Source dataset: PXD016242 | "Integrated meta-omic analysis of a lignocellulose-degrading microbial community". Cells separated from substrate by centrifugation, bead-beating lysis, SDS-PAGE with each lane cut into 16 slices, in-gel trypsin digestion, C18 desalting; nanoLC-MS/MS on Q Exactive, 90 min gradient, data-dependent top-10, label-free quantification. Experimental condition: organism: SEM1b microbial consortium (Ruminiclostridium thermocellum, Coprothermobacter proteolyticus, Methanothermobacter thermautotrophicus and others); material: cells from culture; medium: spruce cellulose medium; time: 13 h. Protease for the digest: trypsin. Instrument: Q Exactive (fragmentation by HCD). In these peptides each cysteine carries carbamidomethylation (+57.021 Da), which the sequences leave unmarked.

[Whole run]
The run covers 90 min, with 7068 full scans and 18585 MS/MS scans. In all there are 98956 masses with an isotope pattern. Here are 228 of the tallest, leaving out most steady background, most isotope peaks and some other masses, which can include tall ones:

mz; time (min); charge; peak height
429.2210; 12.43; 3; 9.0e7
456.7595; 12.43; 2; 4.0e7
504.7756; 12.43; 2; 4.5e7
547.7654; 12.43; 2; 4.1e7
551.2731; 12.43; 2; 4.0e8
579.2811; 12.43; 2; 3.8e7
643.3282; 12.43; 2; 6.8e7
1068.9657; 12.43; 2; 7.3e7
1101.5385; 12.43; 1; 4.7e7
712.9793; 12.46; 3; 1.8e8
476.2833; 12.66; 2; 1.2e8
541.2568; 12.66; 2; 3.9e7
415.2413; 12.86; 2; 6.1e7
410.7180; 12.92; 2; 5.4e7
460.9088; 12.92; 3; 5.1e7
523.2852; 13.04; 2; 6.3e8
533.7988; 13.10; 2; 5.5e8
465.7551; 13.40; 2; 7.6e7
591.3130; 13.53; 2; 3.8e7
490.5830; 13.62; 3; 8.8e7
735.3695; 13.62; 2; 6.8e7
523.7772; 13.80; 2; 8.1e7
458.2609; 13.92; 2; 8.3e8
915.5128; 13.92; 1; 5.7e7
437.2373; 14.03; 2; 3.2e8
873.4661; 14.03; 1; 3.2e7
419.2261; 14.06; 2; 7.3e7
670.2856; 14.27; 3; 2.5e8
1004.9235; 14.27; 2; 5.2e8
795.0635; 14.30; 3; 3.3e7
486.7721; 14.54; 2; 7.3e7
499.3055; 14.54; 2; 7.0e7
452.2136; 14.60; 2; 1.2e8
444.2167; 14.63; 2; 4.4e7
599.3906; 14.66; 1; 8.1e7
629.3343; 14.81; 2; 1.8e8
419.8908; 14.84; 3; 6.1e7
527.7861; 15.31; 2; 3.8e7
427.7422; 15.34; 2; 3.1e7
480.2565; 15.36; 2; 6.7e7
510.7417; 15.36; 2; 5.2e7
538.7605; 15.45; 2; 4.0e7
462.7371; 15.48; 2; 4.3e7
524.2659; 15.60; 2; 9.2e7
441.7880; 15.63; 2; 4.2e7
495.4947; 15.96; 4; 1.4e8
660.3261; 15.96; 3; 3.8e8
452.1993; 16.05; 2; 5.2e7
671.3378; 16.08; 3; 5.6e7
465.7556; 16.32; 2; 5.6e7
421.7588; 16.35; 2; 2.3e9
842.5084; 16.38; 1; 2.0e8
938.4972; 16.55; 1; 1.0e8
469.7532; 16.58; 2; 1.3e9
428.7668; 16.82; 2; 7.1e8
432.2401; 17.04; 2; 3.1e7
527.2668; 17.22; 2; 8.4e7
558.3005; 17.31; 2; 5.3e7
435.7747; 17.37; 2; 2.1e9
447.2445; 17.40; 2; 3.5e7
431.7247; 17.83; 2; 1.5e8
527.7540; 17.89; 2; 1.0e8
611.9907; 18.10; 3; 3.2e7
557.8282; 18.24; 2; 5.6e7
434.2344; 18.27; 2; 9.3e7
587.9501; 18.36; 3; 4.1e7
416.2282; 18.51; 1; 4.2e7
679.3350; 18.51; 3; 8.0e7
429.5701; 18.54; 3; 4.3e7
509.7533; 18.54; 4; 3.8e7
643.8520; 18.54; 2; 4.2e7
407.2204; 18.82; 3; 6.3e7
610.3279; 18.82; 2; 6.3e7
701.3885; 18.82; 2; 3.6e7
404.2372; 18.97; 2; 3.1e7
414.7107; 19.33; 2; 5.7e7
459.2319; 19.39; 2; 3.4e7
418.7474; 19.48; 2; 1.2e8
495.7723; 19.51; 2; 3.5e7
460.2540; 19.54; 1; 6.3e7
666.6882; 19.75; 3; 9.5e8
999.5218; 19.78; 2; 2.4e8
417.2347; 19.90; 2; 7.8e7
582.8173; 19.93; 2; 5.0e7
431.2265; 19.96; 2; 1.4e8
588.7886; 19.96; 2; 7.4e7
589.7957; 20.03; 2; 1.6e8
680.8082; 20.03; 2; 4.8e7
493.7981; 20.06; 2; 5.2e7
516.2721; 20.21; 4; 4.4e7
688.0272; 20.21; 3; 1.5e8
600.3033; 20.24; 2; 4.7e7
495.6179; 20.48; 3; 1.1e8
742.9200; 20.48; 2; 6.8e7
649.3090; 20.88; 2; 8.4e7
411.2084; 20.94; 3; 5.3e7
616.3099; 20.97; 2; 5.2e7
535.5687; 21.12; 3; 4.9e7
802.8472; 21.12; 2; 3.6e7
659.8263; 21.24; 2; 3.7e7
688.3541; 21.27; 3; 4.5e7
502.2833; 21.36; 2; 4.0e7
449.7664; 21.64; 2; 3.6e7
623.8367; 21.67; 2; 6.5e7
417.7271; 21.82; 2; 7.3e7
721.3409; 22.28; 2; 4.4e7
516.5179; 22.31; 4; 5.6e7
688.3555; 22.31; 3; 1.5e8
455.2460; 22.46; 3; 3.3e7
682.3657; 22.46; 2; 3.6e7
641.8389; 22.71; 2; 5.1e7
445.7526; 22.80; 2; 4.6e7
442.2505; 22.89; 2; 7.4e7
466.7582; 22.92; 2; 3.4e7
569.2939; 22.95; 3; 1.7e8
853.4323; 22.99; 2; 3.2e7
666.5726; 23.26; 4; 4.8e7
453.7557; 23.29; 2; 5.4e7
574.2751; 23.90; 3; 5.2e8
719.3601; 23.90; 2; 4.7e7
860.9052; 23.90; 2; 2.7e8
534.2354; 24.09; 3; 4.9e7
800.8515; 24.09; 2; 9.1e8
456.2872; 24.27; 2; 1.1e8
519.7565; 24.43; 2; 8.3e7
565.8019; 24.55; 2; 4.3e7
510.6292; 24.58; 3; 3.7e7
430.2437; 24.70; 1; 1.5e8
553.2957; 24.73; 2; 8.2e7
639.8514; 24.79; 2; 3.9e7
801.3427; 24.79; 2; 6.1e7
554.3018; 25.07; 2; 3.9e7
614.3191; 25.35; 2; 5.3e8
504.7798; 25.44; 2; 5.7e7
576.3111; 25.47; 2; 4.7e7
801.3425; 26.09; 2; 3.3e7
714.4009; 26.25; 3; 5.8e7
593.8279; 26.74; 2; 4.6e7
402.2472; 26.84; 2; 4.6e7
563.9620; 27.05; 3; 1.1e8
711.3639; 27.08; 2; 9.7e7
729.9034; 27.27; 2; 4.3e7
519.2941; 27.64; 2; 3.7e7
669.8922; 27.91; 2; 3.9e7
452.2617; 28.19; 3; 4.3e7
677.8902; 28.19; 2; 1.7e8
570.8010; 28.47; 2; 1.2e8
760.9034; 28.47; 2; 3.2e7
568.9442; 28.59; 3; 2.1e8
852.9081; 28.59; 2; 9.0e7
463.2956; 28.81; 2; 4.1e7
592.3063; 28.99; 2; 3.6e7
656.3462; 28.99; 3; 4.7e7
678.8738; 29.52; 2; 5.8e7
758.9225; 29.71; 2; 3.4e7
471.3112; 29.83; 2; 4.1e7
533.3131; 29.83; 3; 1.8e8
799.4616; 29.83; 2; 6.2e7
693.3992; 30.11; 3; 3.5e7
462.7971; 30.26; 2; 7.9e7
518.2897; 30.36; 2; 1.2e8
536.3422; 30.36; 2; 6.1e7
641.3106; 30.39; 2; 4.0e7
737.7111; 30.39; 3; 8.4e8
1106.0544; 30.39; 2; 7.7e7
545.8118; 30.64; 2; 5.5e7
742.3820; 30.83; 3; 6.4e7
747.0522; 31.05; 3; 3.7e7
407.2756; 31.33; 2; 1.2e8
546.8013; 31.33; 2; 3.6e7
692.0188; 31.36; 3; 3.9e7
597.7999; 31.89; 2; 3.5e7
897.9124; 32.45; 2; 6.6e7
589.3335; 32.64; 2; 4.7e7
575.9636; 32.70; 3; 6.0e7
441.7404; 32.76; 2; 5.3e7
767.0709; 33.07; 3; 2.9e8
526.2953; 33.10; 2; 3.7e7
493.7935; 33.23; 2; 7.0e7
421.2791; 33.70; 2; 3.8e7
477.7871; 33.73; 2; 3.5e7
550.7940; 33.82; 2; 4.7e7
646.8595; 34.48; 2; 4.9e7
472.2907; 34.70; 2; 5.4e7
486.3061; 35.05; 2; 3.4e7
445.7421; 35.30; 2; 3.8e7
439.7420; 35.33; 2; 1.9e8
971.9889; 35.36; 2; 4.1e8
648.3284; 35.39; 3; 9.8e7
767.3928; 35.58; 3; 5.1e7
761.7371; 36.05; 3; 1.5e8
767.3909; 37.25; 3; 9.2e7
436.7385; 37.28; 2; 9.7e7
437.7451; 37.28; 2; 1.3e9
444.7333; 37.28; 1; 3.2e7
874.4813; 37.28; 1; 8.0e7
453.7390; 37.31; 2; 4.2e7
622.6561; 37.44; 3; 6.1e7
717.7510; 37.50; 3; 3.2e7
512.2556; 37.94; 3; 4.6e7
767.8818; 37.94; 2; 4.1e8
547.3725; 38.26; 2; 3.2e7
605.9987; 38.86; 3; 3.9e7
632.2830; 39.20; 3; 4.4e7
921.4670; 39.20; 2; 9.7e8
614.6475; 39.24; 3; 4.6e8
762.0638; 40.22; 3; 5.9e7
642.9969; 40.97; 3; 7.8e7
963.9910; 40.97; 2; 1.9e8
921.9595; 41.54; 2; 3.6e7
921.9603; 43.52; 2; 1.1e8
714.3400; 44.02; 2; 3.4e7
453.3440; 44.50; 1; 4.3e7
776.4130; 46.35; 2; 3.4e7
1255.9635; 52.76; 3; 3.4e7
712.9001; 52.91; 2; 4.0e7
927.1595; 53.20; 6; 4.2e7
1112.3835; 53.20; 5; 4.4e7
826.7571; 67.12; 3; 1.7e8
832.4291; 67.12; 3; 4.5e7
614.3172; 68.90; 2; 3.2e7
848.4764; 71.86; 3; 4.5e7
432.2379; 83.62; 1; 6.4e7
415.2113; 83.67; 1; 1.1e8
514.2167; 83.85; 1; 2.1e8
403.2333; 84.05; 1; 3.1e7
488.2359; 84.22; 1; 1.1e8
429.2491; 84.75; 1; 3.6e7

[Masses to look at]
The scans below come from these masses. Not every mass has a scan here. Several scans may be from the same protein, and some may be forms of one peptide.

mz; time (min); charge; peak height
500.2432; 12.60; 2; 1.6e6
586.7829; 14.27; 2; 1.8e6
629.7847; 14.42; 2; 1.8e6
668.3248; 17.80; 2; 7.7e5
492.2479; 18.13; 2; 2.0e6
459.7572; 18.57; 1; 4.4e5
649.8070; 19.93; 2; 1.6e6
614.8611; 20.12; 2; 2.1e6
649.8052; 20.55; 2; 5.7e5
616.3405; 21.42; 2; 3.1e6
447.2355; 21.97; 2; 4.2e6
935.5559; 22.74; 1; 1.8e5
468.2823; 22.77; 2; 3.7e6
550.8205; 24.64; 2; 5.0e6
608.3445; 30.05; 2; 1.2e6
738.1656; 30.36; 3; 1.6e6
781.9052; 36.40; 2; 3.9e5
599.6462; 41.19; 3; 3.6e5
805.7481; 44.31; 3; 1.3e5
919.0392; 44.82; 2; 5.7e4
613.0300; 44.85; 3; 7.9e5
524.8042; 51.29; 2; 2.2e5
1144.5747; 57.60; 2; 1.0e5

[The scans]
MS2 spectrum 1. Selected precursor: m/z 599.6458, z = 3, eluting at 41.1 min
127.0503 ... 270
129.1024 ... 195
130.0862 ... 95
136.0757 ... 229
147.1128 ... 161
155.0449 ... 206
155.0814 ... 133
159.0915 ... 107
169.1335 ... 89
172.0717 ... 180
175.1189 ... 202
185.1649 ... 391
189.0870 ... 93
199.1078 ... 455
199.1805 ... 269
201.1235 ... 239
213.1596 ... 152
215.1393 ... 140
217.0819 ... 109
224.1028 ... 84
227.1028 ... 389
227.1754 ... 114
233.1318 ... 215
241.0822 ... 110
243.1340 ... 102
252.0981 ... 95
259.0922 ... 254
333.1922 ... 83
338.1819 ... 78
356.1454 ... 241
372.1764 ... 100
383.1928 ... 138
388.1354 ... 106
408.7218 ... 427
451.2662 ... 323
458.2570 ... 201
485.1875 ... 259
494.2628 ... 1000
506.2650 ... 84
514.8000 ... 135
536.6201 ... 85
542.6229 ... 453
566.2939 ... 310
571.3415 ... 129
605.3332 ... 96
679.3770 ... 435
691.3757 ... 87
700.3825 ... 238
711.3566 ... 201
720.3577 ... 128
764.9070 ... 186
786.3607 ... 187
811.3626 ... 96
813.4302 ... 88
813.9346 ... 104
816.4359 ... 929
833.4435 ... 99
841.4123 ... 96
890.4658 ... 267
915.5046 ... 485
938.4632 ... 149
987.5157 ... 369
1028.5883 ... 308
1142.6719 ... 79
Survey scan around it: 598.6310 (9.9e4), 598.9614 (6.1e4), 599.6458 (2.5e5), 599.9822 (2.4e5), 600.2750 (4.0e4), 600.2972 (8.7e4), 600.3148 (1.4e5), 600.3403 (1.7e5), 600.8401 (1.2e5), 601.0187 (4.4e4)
Top candidate: GNPEEEILVHLDIYR - secure
Fragment assignments: 816.4359 [y6], 915.5046 [y7], 542.6229 [y13^3+], 679.3770 [y5], 408.7218 [y6^2+], 451.2662 [y3], 566.2939 [y4], 1028.5883 [y8], 485.1875 [internal-PEEE], 356.1454 [internal-PEE], 700.3825 [y11^2+], 136.0757 [imm(Y)], 155.0449 [b2-NH3], 175.1189 [y1], 458.2570 [y7^2+], 711.3566 [internal-PEEEIL], 764.9070 [y12^2+], 172.0717 [b2], 514.8000 [y8^2+], 571.3415 [y9^2+], 388.1354 [internal-EEE], 813.9346 [y13^2+ isotope], 372.1764 [internal-EEI], 252.0981 [b3-NH3], 813.4302 [y13^2+], 691.3757 [y11-H2O^2+], 338.1819 [y2]

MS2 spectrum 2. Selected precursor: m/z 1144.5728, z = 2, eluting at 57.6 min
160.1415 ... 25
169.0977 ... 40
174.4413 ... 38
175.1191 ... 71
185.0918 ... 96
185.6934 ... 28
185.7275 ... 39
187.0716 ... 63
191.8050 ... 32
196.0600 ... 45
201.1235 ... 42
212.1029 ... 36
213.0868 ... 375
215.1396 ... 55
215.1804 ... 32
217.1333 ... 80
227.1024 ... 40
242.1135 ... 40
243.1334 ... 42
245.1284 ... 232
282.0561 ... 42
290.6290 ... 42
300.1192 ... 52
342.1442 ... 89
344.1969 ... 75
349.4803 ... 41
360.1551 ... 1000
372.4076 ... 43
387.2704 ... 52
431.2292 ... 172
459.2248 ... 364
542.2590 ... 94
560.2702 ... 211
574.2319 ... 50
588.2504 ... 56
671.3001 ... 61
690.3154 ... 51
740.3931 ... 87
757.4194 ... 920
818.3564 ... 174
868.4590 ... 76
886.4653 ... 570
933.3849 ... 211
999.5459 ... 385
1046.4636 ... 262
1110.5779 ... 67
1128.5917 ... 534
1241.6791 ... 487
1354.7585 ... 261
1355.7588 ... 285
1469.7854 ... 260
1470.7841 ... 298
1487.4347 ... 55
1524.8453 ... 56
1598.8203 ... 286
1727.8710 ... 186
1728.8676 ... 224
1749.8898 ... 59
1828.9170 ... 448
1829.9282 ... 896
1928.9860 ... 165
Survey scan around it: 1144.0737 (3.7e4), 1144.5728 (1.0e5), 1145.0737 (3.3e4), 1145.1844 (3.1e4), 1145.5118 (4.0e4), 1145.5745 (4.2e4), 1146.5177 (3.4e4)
Top candidate: DPFVTEEDLLEIEPSGEVLR as its M+1 isotope - secure
Fragment assignments: 360.1551 [b3], 757.4194 [y7], 1829.9282 [y16 isotope], 886.4653 [y8], 1128.5917 [y10], 1241.6791 [y11], 1828.9170 [y16], 999.5459 [y9], 213.0868 [b2], 459.2248 [b4], 1470.7841 [y13 isotope], 1598.8203 [y14], 1355.7588 [y12 isotope], 1046.4636 [b9], 1354.7585 [y12], 1469.7854 [y13], 245.1284 [internal-PF], 1728.8676 [y15 isotope], 933.3849 [b8], 560.2702 [b5], 1727.8710 [y15], 818.3564 [b7], 431.2292 [a4], 185.0918 [a2], 542.2590 [b5-H2O], 342.1442 [b3-H2O], 740.3931 [y7-NH3], 217.1333 [internal-PF-CO], 868.4590 [y8-H2O], 344.1969 [internal-PFV], 175.1191 [y1], 1110.5779 [y10-H2O], 187.0716 [internal-GE], 671.3001 [b6-H2O], 215.1396 [internal-LE-CO], 387.2704 [y3], 201.1235 [internal-VT], 243.1334 [internal-LE], 227.1024 [internal-EP], 242.1135 [internal-PSG]

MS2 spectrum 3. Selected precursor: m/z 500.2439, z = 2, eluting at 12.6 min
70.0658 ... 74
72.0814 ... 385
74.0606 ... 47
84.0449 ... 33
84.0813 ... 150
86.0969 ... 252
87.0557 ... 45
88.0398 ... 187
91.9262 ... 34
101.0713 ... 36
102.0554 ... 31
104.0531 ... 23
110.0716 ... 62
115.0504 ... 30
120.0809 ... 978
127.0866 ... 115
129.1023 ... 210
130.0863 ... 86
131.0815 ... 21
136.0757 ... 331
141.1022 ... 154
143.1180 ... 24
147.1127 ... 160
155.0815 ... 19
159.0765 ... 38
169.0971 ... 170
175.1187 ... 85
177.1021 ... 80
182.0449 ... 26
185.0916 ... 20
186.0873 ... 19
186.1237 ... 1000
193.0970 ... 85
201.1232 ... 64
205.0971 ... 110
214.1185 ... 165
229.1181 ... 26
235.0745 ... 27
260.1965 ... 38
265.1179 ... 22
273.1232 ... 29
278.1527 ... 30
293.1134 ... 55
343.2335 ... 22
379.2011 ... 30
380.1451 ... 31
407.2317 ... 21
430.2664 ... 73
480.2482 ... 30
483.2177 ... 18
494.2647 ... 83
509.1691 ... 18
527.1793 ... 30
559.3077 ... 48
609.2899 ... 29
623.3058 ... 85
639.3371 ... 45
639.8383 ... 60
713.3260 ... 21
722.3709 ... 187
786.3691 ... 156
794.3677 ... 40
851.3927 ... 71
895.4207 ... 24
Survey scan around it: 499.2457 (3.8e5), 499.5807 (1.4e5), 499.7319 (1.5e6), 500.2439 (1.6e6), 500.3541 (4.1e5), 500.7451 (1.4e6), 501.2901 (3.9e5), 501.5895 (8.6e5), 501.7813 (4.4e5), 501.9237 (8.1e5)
Top candidate: NVYESM[Oxidation]IK - secure
Fragment assignments: 186.1237 [a2], 72.0814 [imm(V)], 136.0757 [imm(Y)], 86.0969 [imm(L/I)], 129.1023 [y1-H2O], 722.3709 [y6-CH4SO], 214.1185 [b2], 147.1127 [y1], 786.3691 [y6], 84.0813 [imm(K-NH3)], 130.0863 [y1-NH3], 623.3058 [y5], 494.2647 [y4], 430.2664 [y4-CH4SO], 293.1134 [internal-YE], 559.3077 [y5-CH4SO], 87.0557 [a1], 260.1965 [y2], 84.0449 [imm(E-H2O)], 380.1451 [internal-YES], 102.0554 [imm(E)], 527.1793 [internal-YESM[Oxidation]], 235.0745 [internal-SM[Oxidation]], 104.0531 [imm(M)], 265.1179 [internal-YE-CO], 343.2335 [y3-CH4SO], 407.2317 [y3]

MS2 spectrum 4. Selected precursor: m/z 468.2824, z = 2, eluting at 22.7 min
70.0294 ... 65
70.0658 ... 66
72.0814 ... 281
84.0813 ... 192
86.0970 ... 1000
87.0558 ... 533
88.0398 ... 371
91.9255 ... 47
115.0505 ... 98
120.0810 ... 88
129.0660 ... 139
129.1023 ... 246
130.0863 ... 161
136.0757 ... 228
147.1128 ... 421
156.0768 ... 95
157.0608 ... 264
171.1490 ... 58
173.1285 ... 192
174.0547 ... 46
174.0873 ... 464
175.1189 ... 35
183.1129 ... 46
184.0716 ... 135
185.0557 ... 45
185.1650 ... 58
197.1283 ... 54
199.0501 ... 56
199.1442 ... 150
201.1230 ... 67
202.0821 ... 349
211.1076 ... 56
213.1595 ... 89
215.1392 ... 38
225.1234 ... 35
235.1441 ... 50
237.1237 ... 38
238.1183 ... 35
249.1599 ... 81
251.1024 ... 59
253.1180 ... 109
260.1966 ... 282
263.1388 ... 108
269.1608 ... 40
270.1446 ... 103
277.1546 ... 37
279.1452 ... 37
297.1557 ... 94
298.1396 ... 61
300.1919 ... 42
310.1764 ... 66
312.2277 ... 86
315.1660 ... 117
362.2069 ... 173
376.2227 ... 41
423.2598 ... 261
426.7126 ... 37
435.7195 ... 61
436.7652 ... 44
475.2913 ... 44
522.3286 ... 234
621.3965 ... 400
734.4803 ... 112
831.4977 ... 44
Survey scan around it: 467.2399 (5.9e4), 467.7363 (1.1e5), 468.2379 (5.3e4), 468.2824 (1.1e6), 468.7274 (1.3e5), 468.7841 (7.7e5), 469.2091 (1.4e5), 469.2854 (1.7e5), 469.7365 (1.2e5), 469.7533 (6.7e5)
Top candidate: NSIVVYLK - secure
Fragment assignments: 86.0970 [imm(L/I)], 87.0558 [a1], 174.0873 [a2], 147.1128 [y1], 621.3965 [y5], 202.0821 [b2], 260.1966 [y2], 72.0814 [imm(V)], 423.2598 [y3], 129.1023 [y1-H2O], 522.3286 [y4], 136.0757 [imm(Y)], 84.0813 [imm(K-NH3)], 173.1285 [internal-SI-CO], 362.2069 [internal-VVY], 130.0863 [y1-NH3], 199.1442 [internal-VV], 184.0716 [b2-H2O], 315.1660 [b3], 734.4803 [y6], 263.1388 [internal-VY], 297.1557 [b3-H2O], 213.1595 [internal-IV], 312.2277 [internal-IVV], 249.1599 [internal-YL-CO], 201.1230 [internal-SI], 298.1396 [b3-NH3], 185.1650 [internal-IV-CO], 171.1490 [internal-VV-CO], 235.1441 [internal-VY-CO], 183.1129 [internal-SI-H2O], 185.0557 [b2-NH3], 475.2913 [internal-IVVY], 300.1919 [internal-SIV], 376.2227 [internal-VYL], 277.1546 [internal-YL]

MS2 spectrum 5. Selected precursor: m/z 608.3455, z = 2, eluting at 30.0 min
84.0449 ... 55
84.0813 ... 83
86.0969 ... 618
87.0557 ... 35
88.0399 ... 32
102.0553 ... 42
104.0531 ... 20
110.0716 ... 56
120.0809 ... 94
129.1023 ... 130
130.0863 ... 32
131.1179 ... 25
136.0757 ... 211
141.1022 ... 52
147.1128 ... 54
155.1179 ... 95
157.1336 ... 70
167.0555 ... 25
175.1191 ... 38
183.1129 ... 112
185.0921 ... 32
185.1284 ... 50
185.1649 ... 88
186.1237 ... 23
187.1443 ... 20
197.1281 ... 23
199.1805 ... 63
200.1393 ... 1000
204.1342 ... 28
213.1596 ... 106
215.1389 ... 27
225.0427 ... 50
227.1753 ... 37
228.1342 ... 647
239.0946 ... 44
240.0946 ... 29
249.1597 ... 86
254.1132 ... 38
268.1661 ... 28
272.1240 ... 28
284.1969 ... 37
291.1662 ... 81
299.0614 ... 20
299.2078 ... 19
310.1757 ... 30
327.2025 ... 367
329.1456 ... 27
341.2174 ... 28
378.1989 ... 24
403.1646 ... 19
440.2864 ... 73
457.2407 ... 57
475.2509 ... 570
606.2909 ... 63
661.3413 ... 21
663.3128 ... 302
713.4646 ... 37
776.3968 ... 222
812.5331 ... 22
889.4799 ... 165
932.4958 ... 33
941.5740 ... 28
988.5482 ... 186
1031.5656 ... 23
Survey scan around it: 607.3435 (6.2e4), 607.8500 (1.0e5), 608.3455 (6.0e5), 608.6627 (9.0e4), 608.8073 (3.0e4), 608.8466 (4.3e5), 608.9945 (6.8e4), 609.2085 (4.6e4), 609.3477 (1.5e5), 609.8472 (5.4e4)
Top candidate: NIVLIGMPSSGK - secure
Fragment assignments: 200.1393 [a2], 228.1342 [b2], 86.0969 [imm(L/I)], 475.2509 [y5], 327.2025 [b3], 663.3128 [y7], 776.3968 [y8], 988.5482 [y10], 889.4799 [y9], 129.1023 [y1-H2O], 213.1596 [internal-IV], 185.1649 [internal-IV-CO], 84.0813 [imm(K-NH3)], 291.1662 [y3], 440.2864 [b4], 606.2909 [y6], 199.1805 [internal-LI-CO], 457.2407 [y5-H2O], 147.1128 [y1], 254.1132 [internal-PSS-H2O], 227.1753 [internal-LI], 284.1969 [internal-LIG], 87.0557 [a1], 185.0921 [internal-PS], 130.0863 [y1-NH3], 310.1757 [b3-NH3], 204.1342 [y2], 272.1240 [internal-PSS], 329.1456 [internal-PSSG], 378.1989 [y4], 186.1237 [y2-H2O], 104.0531 [imm(M)], 403.1646 [internal-MPSS], 299.2078 [a3]

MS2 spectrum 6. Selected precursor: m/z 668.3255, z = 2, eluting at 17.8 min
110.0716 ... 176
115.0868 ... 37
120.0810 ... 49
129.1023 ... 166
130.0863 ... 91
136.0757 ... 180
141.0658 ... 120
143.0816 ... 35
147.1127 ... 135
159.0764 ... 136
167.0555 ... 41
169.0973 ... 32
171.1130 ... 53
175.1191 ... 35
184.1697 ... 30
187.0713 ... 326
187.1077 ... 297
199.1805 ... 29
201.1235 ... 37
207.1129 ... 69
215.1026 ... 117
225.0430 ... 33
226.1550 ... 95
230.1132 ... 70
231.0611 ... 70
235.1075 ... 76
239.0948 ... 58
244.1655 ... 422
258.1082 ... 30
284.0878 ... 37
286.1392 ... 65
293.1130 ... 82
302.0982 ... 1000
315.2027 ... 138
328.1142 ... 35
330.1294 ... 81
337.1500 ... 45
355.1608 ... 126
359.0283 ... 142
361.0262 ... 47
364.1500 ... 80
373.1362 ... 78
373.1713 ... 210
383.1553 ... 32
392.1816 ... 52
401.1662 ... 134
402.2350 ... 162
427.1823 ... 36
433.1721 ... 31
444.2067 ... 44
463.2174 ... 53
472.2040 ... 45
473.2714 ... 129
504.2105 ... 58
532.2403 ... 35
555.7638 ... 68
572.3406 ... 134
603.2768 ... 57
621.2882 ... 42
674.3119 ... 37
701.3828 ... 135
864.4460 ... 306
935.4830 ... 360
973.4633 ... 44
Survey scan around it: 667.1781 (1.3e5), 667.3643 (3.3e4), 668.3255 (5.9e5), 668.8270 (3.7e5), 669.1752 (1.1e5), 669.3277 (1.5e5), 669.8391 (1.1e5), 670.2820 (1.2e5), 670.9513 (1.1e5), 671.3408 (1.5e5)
Top candidate: ADDVAYEVASAPK - secure
Fragment assignments: 302.0982 [b3], 244.1655 [y2], 935.4830 [y9], 187.0713 [b2], 864.4460 [y8], 187.1077 [internal-DV-CO], 373.1713 [a4], 136.0757 [imm(Y)], 129.1023 [y1-H2O], 402.2350 [y4], 315.2027 [y3], 159.0764 [a2], 701.3828 [y7], 147.1127 [y1], 401.1662 [b4], 572.3406 [y6], 473.2714 [y5], 215.1026 [internal-DV], 226.1550 [y2-H2O], 130.0863 [y1-NH3], 293.1130 [internal-YE], 330.1294 [internal-DDV], 364.1500 [internal-AYE], 235.1075 [internal-AY], 231.0611 [internal-DD], 230.1132 [internal-ASA], 207.1129 [internal-AY-CO], 286.1392 [internal-DVA], 463.2174 [internal-VAYE], 171.1130 [internal-VA], 392.1816 [internal-YEV], 472.2040 [b5], 444.2067 [a5], 284.0878 [b3-H2O], 383.1553 [b4-H2O], 169.0973 [internal-AP]

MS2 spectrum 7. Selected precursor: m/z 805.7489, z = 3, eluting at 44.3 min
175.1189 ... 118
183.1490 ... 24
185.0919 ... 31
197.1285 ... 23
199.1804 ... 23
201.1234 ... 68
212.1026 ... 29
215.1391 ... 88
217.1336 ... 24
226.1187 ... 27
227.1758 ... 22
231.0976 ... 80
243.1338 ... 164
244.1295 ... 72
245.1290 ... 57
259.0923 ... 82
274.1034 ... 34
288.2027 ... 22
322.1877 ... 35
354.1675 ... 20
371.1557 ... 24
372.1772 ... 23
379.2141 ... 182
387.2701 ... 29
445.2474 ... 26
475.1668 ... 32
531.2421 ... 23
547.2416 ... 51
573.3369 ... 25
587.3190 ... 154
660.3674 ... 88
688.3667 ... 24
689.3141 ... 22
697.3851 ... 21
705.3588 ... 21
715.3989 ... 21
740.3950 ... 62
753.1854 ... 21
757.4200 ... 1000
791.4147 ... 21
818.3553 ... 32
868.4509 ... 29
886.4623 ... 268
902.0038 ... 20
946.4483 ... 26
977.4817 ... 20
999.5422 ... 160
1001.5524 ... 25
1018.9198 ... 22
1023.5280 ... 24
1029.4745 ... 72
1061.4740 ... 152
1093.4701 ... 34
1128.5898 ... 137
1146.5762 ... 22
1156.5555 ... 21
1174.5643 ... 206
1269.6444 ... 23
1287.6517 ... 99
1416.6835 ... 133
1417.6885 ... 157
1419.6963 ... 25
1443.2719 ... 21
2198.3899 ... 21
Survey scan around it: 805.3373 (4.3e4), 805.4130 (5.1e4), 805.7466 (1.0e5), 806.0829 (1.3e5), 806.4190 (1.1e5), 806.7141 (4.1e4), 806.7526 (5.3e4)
Top candidate: KDPFVTEEDLLEIEPSGEVLR - secure
Fragment assignments: 757.4200 [y7], 886.4623 [y8], 1174.5643 [b10], 379.2141 [y7^2+], 243.1338 [internal-LE], 999.5422 [y9], 1417.6885 [b12 isotope], 587.3190 [b5], 1061.4740 [b9], 1128.5898 [y10], 1416.6835 [b12], 175.1189 [y1], 1287.6517 [b11], 660.3674 [y6], 215.1391 [internal-LE-CO], 259.0923 [internal-EE], 231.0976 [internal-TE], 244.1295 [b2], 201.1234 [internal-VT], 740.3950 [y7-NH3], 245.1290 [internal-PF], 274.1034 [internal-SGE], 475.1668 [internal-TEED], 185.0919 [internal-PS], 868.4509 [y8-H2O], 387.2701 [y3], 226.1187 [b2-H2O], 946.4483 [b8], 445.2474 [internal-PFVT], 573.3369 [y5], 688.3667 [b6], 371.1557 [internal-EPSG], 217.1336 [internal-PF-CO], 1269.6444 [b11-H2O], 372.1772 [internal-EIE], 531.2421 [b9^2+], 199.1804 [internal-LL-CO], 288.2027 [y2], 227.1758 [internal-LL], 1156.5555 [b10-H2O], 354.1675 [internal-EIE-H2O]

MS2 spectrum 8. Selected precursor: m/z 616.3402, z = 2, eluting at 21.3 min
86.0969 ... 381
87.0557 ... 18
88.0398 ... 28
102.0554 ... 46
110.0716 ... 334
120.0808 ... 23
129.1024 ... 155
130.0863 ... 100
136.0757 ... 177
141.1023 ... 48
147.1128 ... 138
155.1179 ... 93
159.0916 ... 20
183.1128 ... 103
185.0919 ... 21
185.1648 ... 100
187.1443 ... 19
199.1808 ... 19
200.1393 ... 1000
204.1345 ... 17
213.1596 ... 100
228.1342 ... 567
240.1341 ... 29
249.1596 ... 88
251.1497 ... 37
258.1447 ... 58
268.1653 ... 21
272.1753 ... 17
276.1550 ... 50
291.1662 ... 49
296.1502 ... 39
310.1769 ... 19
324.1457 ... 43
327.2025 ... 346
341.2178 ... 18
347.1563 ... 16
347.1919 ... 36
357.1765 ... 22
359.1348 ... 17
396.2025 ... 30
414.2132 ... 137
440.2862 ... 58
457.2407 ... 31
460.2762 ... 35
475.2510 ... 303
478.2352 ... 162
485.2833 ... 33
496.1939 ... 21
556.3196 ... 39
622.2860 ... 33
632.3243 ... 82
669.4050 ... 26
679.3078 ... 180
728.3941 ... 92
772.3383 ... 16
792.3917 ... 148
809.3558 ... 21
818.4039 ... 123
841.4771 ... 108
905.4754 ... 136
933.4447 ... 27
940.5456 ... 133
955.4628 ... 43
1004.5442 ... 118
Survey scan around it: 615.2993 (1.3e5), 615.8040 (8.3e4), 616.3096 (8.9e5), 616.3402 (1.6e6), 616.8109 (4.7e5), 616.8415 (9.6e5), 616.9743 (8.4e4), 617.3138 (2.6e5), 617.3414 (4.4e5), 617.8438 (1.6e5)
Compared with scan 5, the neutral mass is about 15.99 Da heavier. Shared peaks include that scan's b2, b3, b4, y1, y2, y3 and y5. Moved by the same mass: scan 5's y6 to 622.2860, y7 to 679.3078, y8 to 792.3917, y9 to 905.4754, y10 to 1004.5442.
Top candidate: NIVLIGM[Oxidation]PSSGK - secure
Fragment assignments: 200.1393 [a2], 228.1342 [b2], 86.0969 [imm(L/I)], 327.2025 [b3], 475.2510 [y5], 679.3078 [y7], 129.1024 [y1-H2O], 792.3917 [y8], 147.1128 [y1], 905.4754 [y9], 940.5456 [y10-CH4SO], 1004.5442 [y10], 841.4771 [y9-CH4SO], 213.1596 [internal-IV], 130.0863 [y1-NH3], 185.1648 [internal-IV-CO], 728.3941 [y8-CH4SO], 440.2862 [b4], 291.1662 [y3], 622.2860 [y6], 457.2407 [y5-H2O], 185.0919 [internal-PS], 310.1769 [b3-NH3], 87.0557 [a1], 204.1345 [y2]
Further peaks fit a co-eluting peptide: YLHWGDLAEK (2+), giving 276.1550 [y2], 347.1919 [y3], 414.2132 [b3], 460.2762 [y4], 632.3243 [y6], 772.3383 [b6], 818.4039 [y7], 955.4628 [y8]

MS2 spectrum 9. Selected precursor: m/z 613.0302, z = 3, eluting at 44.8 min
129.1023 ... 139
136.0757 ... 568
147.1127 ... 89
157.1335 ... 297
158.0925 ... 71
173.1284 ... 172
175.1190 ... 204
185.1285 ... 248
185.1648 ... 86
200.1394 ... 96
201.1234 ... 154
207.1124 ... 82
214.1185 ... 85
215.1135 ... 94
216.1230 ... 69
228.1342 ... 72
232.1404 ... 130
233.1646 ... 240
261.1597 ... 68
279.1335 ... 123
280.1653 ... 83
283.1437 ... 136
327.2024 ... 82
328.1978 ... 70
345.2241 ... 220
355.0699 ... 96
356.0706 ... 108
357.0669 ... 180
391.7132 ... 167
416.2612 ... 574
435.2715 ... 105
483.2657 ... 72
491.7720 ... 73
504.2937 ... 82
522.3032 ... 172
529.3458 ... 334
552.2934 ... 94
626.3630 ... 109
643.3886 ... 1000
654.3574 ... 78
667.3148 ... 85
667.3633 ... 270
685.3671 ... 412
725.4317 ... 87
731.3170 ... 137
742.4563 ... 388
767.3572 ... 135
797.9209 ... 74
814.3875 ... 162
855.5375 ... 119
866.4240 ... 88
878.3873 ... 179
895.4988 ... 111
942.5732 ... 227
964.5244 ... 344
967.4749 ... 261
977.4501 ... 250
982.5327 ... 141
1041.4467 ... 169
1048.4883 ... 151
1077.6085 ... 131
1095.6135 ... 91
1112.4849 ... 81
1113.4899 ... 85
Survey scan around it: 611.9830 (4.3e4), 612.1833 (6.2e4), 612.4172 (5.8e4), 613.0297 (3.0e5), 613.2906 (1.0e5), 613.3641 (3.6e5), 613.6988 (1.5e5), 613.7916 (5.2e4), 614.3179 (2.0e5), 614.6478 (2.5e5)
Top candidate: ALIHSYPISLVNLALGR - secure
Fragment assignments: 643.3886 [y6], 416.2612 [y4], 136.0757 [imm(Y)], 685.3671 [b6], 742.4563 [y7], 964.5244 [b9-H2O], 529.3458 [y5], 157.1335 [a2], 185.1285 [b2], 942.5732 [y9], 345.2241 [y3], 175.1190 [y1], 522.3032 [b5], 173.1284 [internal-IS-CO], 391.7132 [b7^2+], 201.1234 [internal-IS], 982.5327 [b9], 1077.6085 [b10-H2O], 232.1404 [y2], 855.5375 [y8], 895.4988 [b8], 626.3630 [y6-NH3], 435.2715 [b4], 200.1394 [internal-NL-CO], 215.1135 [y2-NH3], 1095.6135 [b10], 725.4317 [y7-NH3], 214.1185 [internal-VN], 504.2937 [b5-H2O], 327.2024 [internal-LVN], 491.7720 [b9^2+], 228.1342 [internal-NL], 158.0925 [y1-NH3], 328.1978 [y3-NH3]

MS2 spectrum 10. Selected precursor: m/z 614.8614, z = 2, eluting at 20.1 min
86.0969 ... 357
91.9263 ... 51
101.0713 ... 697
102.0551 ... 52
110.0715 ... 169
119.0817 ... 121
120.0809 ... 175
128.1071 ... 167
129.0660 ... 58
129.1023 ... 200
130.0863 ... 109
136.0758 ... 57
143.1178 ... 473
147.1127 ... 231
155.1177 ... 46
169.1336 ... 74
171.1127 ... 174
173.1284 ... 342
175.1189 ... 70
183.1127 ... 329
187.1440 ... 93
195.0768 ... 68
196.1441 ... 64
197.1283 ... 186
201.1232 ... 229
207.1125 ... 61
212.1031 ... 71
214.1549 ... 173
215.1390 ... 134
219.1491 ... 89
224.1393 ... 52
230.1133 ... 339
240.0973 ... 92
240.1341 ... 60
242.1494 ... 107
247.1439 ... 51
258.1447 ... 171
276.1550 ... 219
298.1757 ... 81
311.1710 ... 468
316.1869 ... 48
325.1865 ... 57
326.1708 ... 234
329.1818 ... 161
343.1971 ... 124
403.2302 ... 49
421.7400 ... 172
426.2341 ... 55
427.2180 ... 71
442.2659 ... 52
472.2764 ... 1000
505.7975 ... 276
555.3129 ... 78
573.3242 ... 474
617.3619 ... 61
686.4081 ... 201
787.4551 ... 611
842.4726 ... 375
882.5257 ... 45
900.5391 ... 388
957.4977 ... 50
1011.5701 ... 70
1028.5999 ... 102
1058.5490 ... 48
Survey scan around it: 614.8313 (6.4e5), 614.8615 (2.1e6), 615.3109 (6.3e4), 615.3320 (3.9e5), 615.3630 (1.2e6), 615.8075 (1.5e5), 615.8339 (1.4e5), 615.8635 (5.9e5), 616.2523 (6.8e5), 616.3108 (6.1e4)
Top candidate: VTQLTITPVEK - secure
Fragment assignments: 472.2764 [y4], 101.0713 [imm(Q)], 787.4551 [y7], 573.3242 [y5], 311.1710 [b3-H2O], 900.5391 [y8], 86.0969 [imm(L/I)], 173.1284 [a2], 230.1133 [internal-TQ], 183.1127 [b2-H2O], 505.7975 [y9-H2O^2+], 326.1708 [internal-PVE], 147.1127 [y1], 201.1232 [b2], 276.1550 [y2], 686.4081 [y6], 129.1023 [y1-H2O], 197.1283 [internal-PV], 214.1549 [internal-QL-CO], 258.1447 [y2-H2O], 329.1818 [b3], 215.1390 [internal-LT], 343.1971 [internal-TQL], 130.0863 [y1-NH3], 242.1494 [internal-QL], 1028.5999 [y9], 187.1440 [internal-LT-CO], 298.1757 [internal-TPV], 555.3129 [y5-H2O], 169.1336 [internal-PV-CO], 427.2180 [internal-TPVE], 212.1031 [internal-TQ-H2O], 1011.5701 [y9-NH3], 325.1865 [internal-TQL-H2O], 102.0551 [imm(E)], 442.2659 [b4], 316.1869 [internal-TIT], 882.5257 [y8-H2O]

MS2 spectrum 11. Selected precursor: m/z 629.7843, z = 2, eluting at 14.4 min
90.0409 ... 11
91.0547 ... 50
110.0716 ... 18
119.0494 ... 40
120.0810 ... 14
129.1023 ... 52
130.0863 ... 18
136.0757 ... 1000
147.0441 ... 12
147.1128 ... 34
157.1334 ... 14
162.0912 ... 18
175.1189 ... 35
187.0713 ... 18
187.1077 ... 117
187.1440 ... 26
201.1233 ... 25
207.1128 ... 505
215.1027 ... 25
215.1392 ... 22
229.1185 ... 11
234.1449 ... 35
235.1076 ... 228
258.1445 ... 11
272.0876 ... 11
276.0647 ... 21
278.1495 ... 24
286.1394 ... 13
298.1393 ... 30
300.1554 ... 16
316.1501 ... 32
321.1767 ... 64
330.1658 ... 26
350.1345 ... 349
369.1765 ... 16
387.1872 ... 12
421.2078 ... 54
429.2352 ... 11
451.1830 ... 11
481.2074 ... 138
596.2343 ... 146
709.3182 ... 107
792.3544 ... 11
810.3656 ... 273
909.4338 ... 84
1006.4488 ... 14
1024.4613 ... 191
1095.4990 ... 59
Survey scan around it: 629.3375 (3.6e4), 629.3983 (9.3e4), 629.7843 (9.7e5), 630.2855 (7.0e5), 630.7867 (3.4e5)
Top candidate: YADVTIDCSSK - secure
Fragment assignments: 136.0757 [imm(Y)], 207.1128 [a2], 350.1345 [b3], 810.3656 [y7], 235.1076 [b2], 1024.4613 [y9], 596.2343 [y5], 481.2074 [y4], 187.1077 [internal-DV-CO], 709.3182 [y6], 909.4338 [y8], 321.1767 [y3], 1095.4990 [y10], 129.1023 [y1-H2O], 234.1449 [y2], 147.1128 [y1], 316.1501 [internal-DVT], 298.1393 [internal-DVT-H2O], 330.1658 [internal-TID], 187.1440 [internal-TI-CO], 201.1233 [internal-VT], 215.1027 [internal-DV], 215.1392 [internal-TI], 276.0647 [internal-DC], 187.0713 [internal-AD], 130.0863 [y1-NH3], 1006.4488 [y9-H2O], 286.1394 [internal-ADV], 387.1872 [internal-ADVT], 229.1185 [internal-ID], 429.2352 [internal-DVTI], 792.3544 [y7-H2O]

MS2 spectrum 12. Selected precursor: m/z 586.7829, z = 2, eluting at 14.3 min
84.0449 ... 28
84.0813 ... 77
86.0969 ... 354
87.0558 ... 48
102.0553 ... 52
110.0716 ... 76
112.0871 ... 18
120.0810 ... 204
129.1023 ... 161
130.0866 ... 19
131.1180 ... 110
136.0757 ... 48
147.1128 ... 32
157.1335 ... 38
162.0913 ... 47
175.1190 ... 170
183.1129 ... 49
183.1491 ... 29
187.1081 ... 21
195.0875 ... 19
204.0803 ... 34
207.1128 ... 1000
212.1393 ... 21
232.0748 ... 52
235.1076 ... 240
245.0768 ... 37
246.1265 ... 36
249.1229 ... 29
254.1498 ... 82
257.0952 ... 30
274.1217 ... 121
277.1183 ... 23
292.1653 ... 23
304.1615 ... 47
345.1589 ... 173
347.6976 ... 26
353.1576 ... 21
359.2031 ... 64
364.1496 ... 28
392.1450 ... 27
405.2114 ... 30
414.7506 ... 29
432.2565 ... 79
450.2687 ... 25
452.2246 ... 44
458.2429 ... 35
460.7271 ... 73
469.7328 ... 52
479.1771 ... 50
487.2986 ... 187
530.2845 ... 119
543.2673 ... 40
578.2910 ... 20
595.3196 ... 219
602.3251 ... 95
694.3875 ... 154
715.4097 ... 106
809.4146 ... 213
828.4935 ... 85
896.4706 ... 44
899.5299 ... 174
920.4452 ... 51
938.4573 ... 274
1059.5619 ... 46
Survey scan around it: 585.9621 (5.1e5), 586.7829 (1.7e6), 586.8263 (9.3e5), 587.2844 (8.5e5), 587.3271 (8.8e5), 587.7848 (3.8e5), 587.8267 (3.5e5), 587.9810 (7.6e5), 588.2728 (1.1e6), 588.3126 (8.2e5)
Top candidate: SFEDVYKER - secure
Fragment assignments: 207.1128 [a2], 938.4573 [y7], 235.1076 [b2], 595.3196 [y4], 809.4146 [y6], 120.0810 [imm(F)], 175.1190 [y1], 694.3875 [y5], 432.2565 [y3], 84.0813 [imm(K-NH3)], 460.7271 [y7-H2O^2+], 102.0553 [imm(E)], 469.7328 [y7^2+], 920.4452 [y7-H2O], 479.1771 [b4], 136.0757 [imm(Y)], 304.1615 [y2], 543.2673 [y8^2+], 245.0768 [internal-ED], 405.2114 [y6^2+], 249.1229 [internal-FE-CO], 364.1496 [b3], 84.0449 [imm(E-H2O)], 392.1450 [internal-FED], 347.6976 [y5^2+], 292.1653 [internal-YK], 277.1183 [internal-FE], 578.2910 [y4-NH3], 112.0871 [imm(R-NH3)]
Further peaks fit a co-eluting peptide: ICALLDKPSR (2+), giving 274.1217 [b2], 345.1589 [b3], 359.2031 [y3], 458.2429 [b4], 487.2986 [y4], 602.3251 [y5], 715.4097 [y6], 828.4935 [y7], 899.5299 [y8], 1059.5619 [y9]

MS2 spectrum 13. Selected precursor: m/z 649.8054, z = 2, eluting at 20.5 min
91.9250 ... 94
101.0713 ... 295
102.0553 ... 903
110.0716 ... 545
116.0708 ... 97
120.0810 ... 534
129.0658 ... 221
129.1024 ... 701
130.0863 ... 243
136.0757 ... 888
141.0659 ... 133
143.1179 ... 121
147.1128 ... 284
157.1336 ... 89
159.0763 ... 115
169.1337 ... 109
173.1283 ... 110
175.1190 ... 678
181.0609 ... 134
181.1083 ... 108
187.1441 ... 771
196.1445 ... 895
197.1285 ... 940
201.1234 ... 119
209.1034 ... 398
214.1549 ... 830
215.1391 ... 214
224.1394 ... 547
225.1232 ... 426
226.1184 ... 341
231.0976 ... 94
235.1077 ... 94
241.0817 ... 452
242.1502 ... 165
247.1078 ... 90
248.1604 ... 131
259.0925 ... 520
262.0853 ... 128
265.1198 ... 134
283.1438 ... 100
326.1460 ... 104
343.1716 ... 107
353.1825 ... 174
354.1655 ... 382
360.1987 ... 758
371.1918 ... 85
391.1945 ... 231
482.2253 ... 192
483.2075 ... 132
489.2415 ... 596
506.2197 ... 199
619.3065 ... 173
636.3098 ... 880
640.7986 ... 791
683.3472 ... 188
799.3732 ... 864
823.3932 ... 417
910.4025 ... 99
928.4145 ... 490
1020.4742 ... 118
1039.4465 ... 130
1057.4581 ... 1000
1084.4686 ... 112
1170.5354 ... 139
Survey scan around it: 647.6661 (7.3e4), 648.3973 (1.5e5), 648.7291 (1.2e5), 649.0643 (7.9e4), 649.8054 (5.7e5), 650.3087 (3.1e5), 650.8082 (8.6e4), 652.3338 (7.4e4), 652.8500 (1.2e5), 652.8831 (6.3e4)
Top candidate: TLNM[Oxidation]GFIDTDR - secure
Fragment assignments: 197.1285 [b2-H2O], 640.7986 [prec-H2O^2+], 187.1441 [a2], 175.1190 [y1], 120.0810 [imm(F)], 823.3932 [y7], 391.1945 [y3], 215.1391 [b2], 506.2197 [y4], 619.3065 [y5], 1020.4742 [y9-CH4SO], 1084.4686 [y9]

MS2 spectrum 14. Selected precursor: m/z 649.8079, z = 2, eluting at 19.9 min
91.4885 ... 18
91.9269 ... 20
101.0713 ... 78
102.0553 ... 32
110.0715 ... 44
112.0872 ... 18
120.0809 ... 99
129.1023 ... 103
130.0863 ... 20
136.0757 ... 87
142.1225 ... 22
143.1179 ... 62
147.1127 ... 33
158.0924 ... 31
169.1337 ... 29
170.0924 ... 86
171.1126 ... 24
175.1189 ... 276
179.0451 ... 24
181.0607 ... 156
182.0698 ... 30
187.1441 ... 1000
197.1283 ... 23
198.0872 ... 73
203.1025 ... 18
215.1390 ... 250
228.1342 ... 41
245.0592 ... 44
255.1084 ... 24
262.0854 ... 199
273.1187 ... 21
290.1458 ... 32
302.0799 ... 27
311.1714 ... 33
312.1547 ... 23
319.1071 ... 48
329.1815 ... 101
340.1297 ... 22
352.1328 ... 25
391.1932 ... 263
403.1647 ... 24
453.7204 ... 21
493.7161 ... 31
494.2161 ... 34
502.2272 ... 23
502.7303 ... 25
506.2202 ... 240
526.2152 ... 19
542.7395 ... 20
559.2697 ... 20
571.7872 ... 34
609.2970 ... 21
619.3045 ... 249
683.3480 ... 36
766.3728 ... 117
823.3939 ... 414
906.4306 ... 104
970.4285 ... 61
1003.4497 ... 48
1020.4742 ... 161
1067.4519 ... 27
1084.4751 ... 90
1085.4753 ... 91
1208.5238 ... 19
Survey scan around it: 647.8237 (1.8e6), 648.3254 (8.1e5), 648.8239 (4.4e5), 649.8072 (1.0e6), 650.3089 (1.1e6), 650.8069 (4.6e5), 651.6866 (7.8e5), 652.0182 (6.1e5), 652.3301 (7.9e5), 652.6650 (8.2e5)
Same precursor as scan 13. The peaks in common include that scan's b2, y1, y3, y4, y5, y7 and y9.
Top candidate: TLNM[Oxidation]GFIDTDR - secure
Fragment assignments: 187.1441 [a2], 823.3939 [y7], 175.1189 [y1], 391.1932 [y3], 215.1390 [b2], 619.3045 [y5], 506.2202 [y4], 262.0854 [internal-NM[Oxidation]], 1020.4742 [y9-CH4SO], 766.3728 [y6], 906.4306 [y8-CH4SO], 329.1815 [b3], 120.0809 [imm(F)], 1085.4753 [y9 isotope], 1084.4751 [y9], 970.4285 [y8], 319.1071 [internal-NM[Oxidation]G], 228.1342 [internal-LN], 311.1714 [b3-H2O], 290.1458 [y2], 158.0924 [y1-NH3], 1067.4519 [y9-NH3], 352.1328 [internal-M[Oxidation]GF], 197.1283 [b2-H2O], 312.1547 [b3-NH3], 273.1187 [y2-NH3], 542.7395 [y9^2+], 112.0872 [imm(R-NH3)]

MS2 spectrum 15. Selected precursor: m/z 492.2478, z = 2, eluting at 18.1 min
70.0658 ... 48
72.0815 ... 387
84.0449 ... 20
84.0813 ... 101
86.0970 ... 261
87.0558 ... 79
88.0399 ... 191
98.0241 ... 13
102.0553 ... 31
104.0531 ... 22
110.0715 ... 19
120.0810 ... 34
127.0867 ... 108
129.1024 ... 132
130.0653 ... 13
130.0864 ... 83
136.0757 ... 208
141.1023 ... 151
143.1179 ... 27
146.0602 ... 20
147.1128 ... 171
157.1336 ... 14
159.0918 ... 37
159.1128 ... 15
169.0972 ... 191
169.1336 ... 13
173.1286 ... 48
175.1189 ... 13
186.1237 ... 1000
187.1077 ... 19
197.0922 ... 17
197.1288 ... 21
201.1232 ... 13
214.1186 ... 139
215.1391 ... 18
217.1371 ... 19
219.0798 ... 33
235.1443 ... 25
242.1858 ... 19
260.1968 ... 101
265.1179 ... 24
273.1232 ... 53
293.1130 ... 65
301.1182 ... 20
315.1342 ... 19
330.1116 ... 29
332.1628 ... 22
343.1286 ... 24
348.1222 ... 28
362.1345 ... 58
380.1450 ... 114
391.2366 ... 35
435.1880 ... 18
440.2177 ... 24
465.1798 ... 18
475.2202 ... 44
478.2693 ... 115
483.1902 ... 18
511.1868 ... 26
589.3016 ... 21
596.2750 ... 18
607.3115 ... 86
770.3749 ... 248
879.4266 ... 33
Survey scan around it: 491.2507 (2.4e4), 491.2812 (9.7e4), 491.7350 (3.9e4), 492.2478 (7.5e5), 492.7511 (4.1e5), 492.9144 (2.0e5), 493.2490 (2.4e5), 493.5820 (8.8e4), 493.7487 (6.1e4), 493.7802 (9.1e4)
Relative to scan 3, the neutral mass is about 15.99 Da lighter. The peaks in common include scan 3's b2, y1 and y2. Moved by the same mass: that scan's y3 to 391.2366, y4 to 478.2693, y5 to 607.3115, y6 to 770.3749.
Top candidate: NVYESMIK - secure
Fragment assignments: 186.1237 [a2], 72.0815 [imm(V)], 86.0970 [imm(L/I)], 770.3749 [y6], 136.0757 [imm(Y)], 147.1128 [y1], 214.1186 [b2], 129.1024 [y1-H2O], 478.2693 [y4], 380.1450 [internal-YES], 84.0813 [imm(K-NH3)], 260.1968 [y2], 607.3115 [y5], 130.0864 [y1-NH3], 87.0558 [a1], 293.1130 [internal-YE], 362.1345 [internal-YES-H2O], 391.2366 [y3], 219.0798 [internal-SM], 102.0553 [imm(E)], 330.1116 [internal-ESM-H2O], 348.1222 [internal-ESM], 511.1868 [internal-YESM], 265.1179 [internal-YE-CO], 332.1628 [internal-SMI], 104.0531 [imm(M)], 589.3016 [y5-H2O], 84.0449 [imm(E-H2O)], 242.1858 [y2-H2O], 197.0922 [b2-NH3]

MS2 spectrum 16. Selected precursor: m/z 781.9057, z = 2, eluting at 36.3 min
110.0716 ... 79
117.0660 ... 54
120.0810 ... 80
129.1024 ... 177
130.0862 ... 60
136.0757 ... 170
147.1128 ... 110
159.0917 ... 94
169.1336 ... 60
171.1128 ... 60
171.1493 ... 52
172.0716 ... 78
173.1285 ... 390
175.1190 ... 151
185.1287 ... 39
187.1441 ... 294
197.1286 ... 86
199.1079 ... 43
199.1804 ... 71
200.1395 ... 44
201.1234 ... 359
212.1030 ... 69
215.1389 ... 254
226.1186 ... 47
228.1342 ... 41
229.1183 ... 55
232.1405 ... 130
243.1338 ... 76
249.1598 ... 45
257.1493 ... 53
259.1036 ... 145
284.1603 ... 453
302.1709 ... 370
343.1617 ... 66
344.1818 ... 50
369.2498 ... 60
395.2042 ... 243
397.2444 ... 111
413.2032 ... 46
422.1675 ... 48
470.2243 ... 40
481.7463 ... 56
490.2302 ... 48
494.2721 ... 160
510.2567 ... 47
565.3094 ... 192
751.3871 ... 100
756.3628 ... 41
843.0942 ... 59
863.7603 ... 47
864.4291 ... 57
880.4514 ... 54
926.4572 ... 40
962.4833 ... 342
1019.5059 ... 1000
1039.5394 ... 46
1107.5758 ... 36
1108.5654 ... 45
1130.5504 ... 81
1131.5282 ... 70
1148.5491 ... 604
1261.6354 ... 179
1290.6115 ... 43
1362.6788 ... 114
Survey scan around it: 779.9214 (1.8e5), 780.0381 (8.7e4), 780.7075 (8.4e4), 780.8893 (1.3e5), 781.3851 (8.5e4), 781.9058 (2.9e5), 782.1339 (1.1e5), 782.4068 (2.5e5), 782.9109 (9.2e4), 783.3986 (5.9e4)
Top candidate: SLTLEGPNWAVYGR - secure
Fragment assignments: 1019.5059 [y9], 1148.5491 [y10], 284.1603 [b3-H2O], 173.1285 [a2], 302.1709 [b3], 201.1234 [b2], 962.4833 [y8], 187.1441 [internal-LT-CO], 215.1389 [internal-LT], 395.2042 [y3], 565.3094 [y5], 1261.6354 [y11], 136.0757 [imm(Y)], 494.2721 [y4], 175.1190 [y1], 232.1405 [y2], 1362.6788 [y12], 397.2444 [b4-H2O], 751.3871 [y6], 159.0917 [imm(W)], 197.1286 [internal-LT-H2O], 243.1338 [internal-LE], 1131.5282 [y10-NH3], 212.1030 [internal-PN], 171.1128 [internal-AV], 481.7463 [y8^2+], 344.1818 [internal-TLE], 510.2567 [y9^2+]

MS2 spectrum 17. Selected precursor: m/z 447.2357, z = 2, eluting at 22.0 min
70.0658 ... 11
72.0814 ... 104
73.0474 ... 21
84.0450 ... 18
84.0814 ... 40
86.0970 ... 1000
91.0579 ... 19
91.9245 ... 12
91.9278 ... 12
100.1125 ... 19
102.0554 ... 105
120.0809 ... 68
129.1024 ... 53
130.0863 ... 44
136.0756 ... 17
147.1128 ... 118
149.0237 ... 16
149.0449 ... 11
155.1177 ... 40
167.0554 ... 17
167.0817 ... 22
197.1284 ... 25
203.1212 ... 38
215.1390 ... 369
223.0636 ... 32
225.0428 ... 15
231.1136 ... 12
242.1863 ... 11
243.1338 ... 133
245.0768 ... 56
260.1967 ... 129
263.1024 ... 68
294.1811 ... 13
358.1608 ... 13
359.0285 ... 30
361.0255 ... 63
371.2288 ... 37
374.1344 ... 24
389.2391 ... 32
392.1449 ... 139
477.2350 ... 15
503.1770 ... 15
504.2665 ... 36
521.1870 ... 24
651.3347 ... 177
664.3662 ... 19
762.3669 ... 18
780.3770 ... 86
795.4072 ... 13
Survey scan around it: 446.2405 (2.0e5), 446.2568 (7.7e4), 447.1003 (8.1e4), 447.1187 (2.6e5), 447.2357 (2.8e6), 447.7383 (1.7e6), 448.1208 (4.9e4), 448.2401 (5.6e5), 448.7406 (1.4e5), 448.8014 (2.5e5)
Top candidate: LEFDEIK - probable
Fragment assignments: 86.0970 [imm(L/I)], 215.1390 [a2], 651.3347 [y5], 392.1449 [internal-EFD], 243.1338 [b2], 260.1967 [y2], 147.1128 [y1], 102.0554 [imm(E)], 780.3770 [y6], 263.1024 [internal-FD], 120.0809 [imm(F)], 245.0768 [internal-DE], 129.1024 [y1-H2O], 130.0863 [y1-NH3], 84.0814 [imm(K-NH3)], 371.2288 [y3-H2O], 504.2665 [y4], 389.2391 [y3], 374.1344 [internal-EFD-H2O], 521.1870 [internal-EFDE], 84.0450 [imm(E-H2O)], 762.3669 [y6-H2O], 358.1608 [internal-DEI], 242.1863 [y2-H2O]

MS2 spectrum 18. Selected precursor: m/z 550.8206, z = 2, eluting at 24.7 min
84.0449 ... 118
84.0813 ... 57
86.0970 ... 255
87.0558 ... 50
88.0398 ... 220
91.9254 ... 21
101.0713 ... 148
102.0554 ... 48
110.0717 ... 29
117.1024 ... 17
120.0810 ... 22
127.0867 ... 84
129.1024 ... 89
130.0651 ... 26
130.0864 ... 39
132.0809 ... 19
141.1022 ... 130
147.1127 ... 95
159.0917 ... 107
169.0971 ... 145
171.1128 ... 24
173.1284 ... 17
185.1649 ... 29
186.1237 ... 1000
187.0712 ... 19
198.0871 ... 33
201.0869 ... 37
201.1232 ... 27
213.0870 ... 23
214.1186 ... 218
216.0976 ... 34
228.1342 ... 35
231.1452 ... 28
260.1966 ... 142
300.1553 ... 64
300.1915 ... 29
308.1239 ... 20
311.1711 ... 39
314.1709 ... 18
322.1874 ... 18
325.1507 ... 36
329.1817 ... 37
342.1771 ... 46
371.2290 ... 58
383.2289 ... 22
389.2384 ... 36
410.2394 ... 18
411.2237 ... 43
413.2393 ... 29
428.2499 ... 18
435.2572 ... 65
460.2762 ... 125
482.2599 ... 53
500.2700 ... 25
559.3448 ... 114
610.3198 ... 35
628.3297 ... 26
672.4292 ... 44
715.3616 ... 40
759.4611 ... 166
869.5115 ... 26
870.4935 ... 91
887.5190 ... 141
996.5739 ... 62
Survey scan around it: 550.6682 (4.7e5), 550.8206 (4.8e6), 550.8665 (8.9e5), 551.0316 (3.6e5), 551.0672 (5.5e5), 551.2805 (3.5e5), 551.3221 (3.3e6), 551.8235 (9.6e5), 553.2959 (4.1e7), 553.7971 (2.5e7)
Top candidate: NVQSIVAEIK - secure
Fragment assignments: 186.1237 [a2], 86.0970 [imm(L/I)], 214.1186 [b2], 759.4611 [y7], 101.0713 [imm(Q)], 260.1966 [y2], 887.5190 [y8], 460.2762 [y4], 84.0449 [imm(E-H2O)], 559.3448 [y5], 147.1127 [y1], 870.4935 [y8-NH3], 129.1024 [y1-H2O], 435.2572 [y8-H2O^2+], 300.1553 [internal-VAE], 371.2290 [y3-H2O], 84.0813 [imm(K-NH3)], 87.0558 [a1], 102.0554 [imm(E)], 342.1771 [b3], 672.4292 [y6], 130.0864 [y1-NH3], 311.1711 [internal-QSI-H2O], 201.0869 [internal-AE], 329.1817 [internal-QSI], 325.1507 [b3-NH3], 389.2384 [y3], 228.1342 [internal-VQ], 216.0976 [internal-QS], 198.0871 [internal-QS-H2O], 300.1915 [internal-SIV], 413.2393 [internal-IVAE], 201.1232 [internal-SI], 869.5115 [y8-H2O], 171.1128 [internal-VA], 428.2499 [internal-VQSI], 314.1709 [internal-AEI], 173.1284 [internal-SI-CO]

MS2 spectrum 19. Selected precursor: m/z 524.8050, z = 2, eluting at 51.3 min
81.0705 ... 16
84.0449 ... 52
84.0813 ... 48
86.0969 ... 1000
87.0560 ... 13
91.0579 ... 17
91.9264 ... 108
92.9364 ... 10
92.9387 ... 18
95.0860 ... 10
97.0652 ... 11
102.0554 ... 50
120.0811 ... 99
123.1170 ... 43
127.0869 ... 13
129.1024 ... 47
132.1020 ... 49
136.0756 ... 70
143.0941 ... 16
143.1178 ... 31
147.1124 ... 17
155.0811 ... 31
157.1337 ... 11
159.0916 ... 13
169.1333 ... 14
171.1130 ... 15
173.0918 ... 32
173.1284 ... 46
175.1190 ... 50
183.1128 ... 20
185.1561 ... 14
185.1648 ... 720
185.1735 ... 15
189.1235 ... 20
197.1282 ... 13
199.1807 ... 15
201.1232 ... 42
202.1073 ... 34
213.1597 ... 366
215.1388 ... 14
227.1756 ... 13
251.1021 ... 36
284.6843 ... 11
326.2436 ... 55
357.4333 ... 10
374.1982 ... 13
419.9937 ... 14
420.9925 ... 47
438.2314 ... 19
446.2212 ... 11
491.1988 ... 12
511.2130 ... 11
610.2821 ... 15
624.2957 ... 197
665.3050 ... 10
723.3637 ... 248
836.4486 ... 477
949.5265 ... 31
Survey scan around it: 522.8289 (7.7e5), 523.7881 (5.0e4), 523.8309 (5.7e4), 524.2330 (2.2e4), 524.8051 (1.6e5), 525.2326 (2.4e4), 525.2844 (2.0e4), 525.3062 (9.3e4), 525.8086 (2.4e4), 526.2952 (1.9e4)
Top candidate: VILIAGGYDK - probable
Fragment assignments: 86.0969 [imm(L/I)], 185.1648 [a2], 836.4486 [y8], 213.1597 [b2], 723.3637 [y7], 136.0756 [imm(Y)], 326.2436 [b3], 84.0813 [imm(K-NH3)], 129.1024 [y1-H2O], 949.5265 [y9], 147.1124 [y1], 610.2821 [y6], 199.1807 [internal-IL-CO], 227.1756 [internal-IL]

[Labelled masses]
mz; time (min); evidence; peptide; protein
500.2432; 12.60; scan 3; NVYESM[Oxidation]IK; aroK
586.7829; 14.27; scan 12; SFEDVYKER; aroK
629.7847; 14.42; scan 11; YADVTIDCSSK; aroK
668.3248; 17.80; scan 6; ADDVAYEVASAPK; Uncharacterized protein (B5Y6R7)
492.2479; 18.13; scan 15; NVYESMIK; aroK
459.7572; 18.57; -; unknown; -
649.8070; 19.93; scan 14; TLNM[Oxidation]GFIDTDR; aroK
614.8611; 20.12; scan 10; VTQLTITPVEK; Uncharacterized protein (B5Y6R7)
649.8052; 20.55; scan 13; TLNM[Oxidation]GFIDTDR; aroK
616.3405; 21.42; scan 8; NIVLIGM[Oxidation]PSSGK; aroK
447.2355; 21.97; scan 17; LEFDEIK; aroK
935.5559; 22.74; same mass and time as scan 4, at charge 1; NSIVVYLK; aroK
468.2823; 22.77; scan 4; NSIVVYLK; aroK
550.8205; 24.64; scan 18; NVQSIVAEIK; aroK
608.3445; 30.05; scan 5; NIVLIGMPSSGK; aroK
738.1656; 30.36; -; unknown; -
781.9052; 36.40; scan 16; SLTLEGPNWAVYGR; Uncharacterized protein (B5Y6R7)
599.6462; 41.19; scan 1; GNPEEEILVHLDIYR; Putative aldolase class 2 protein YgbL (B5Y7J3)
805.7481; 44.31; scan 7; KDPFVTEEDLLEIEPSGEVLR; Putative aldolase class 2 protein YgbL (B5Y7J3)
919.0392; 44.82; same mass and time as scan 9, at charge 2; ALIHSYPISLVNLALGR; Putative aldolase class 2 protein YgbL (B5Y7J3)
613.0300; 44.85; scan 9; ALIHSYPISLVNLALGR; Putative aldolase class 2 protein YgbL (B5Y7J3)
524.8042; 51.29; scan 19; VILIAGGYDK; murD
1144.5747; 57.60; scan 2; DPFVTEEDLLEIEPSGEVLR as its M+1 isotope; Putative aldolase class 2 protein YgbL (B5Y7J3)

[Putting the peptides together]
- Scans 1, 2, 7 and 9: 4 peptides of Putative aldolase class 2 protein YgbL (COPRO5265_0374, B5Y7J3, Coprothermobacter proteolyticus). These scans cover residues 44-79 and 86-102 of its 184 residues.
- Scans 3, 4, 5, 8, 11, 12, 13, 14, 15, 17 and 18: 8 peptides of Shikimate kinase (aroK, A3DDD7, Acetivibrio thermocellus). These scans cover residues 5-16, 26-36, 95-109, 125-133 and 140-168 of its 170 residues.
- Scans 6, 10 and 16: 3 peptides of Uncharacterized protein (COPRO5265_0093, B5Y6R7, Coprothermobacter proteolyticus). These scans cover residues 38-50 and 123-147 of its 147 residues.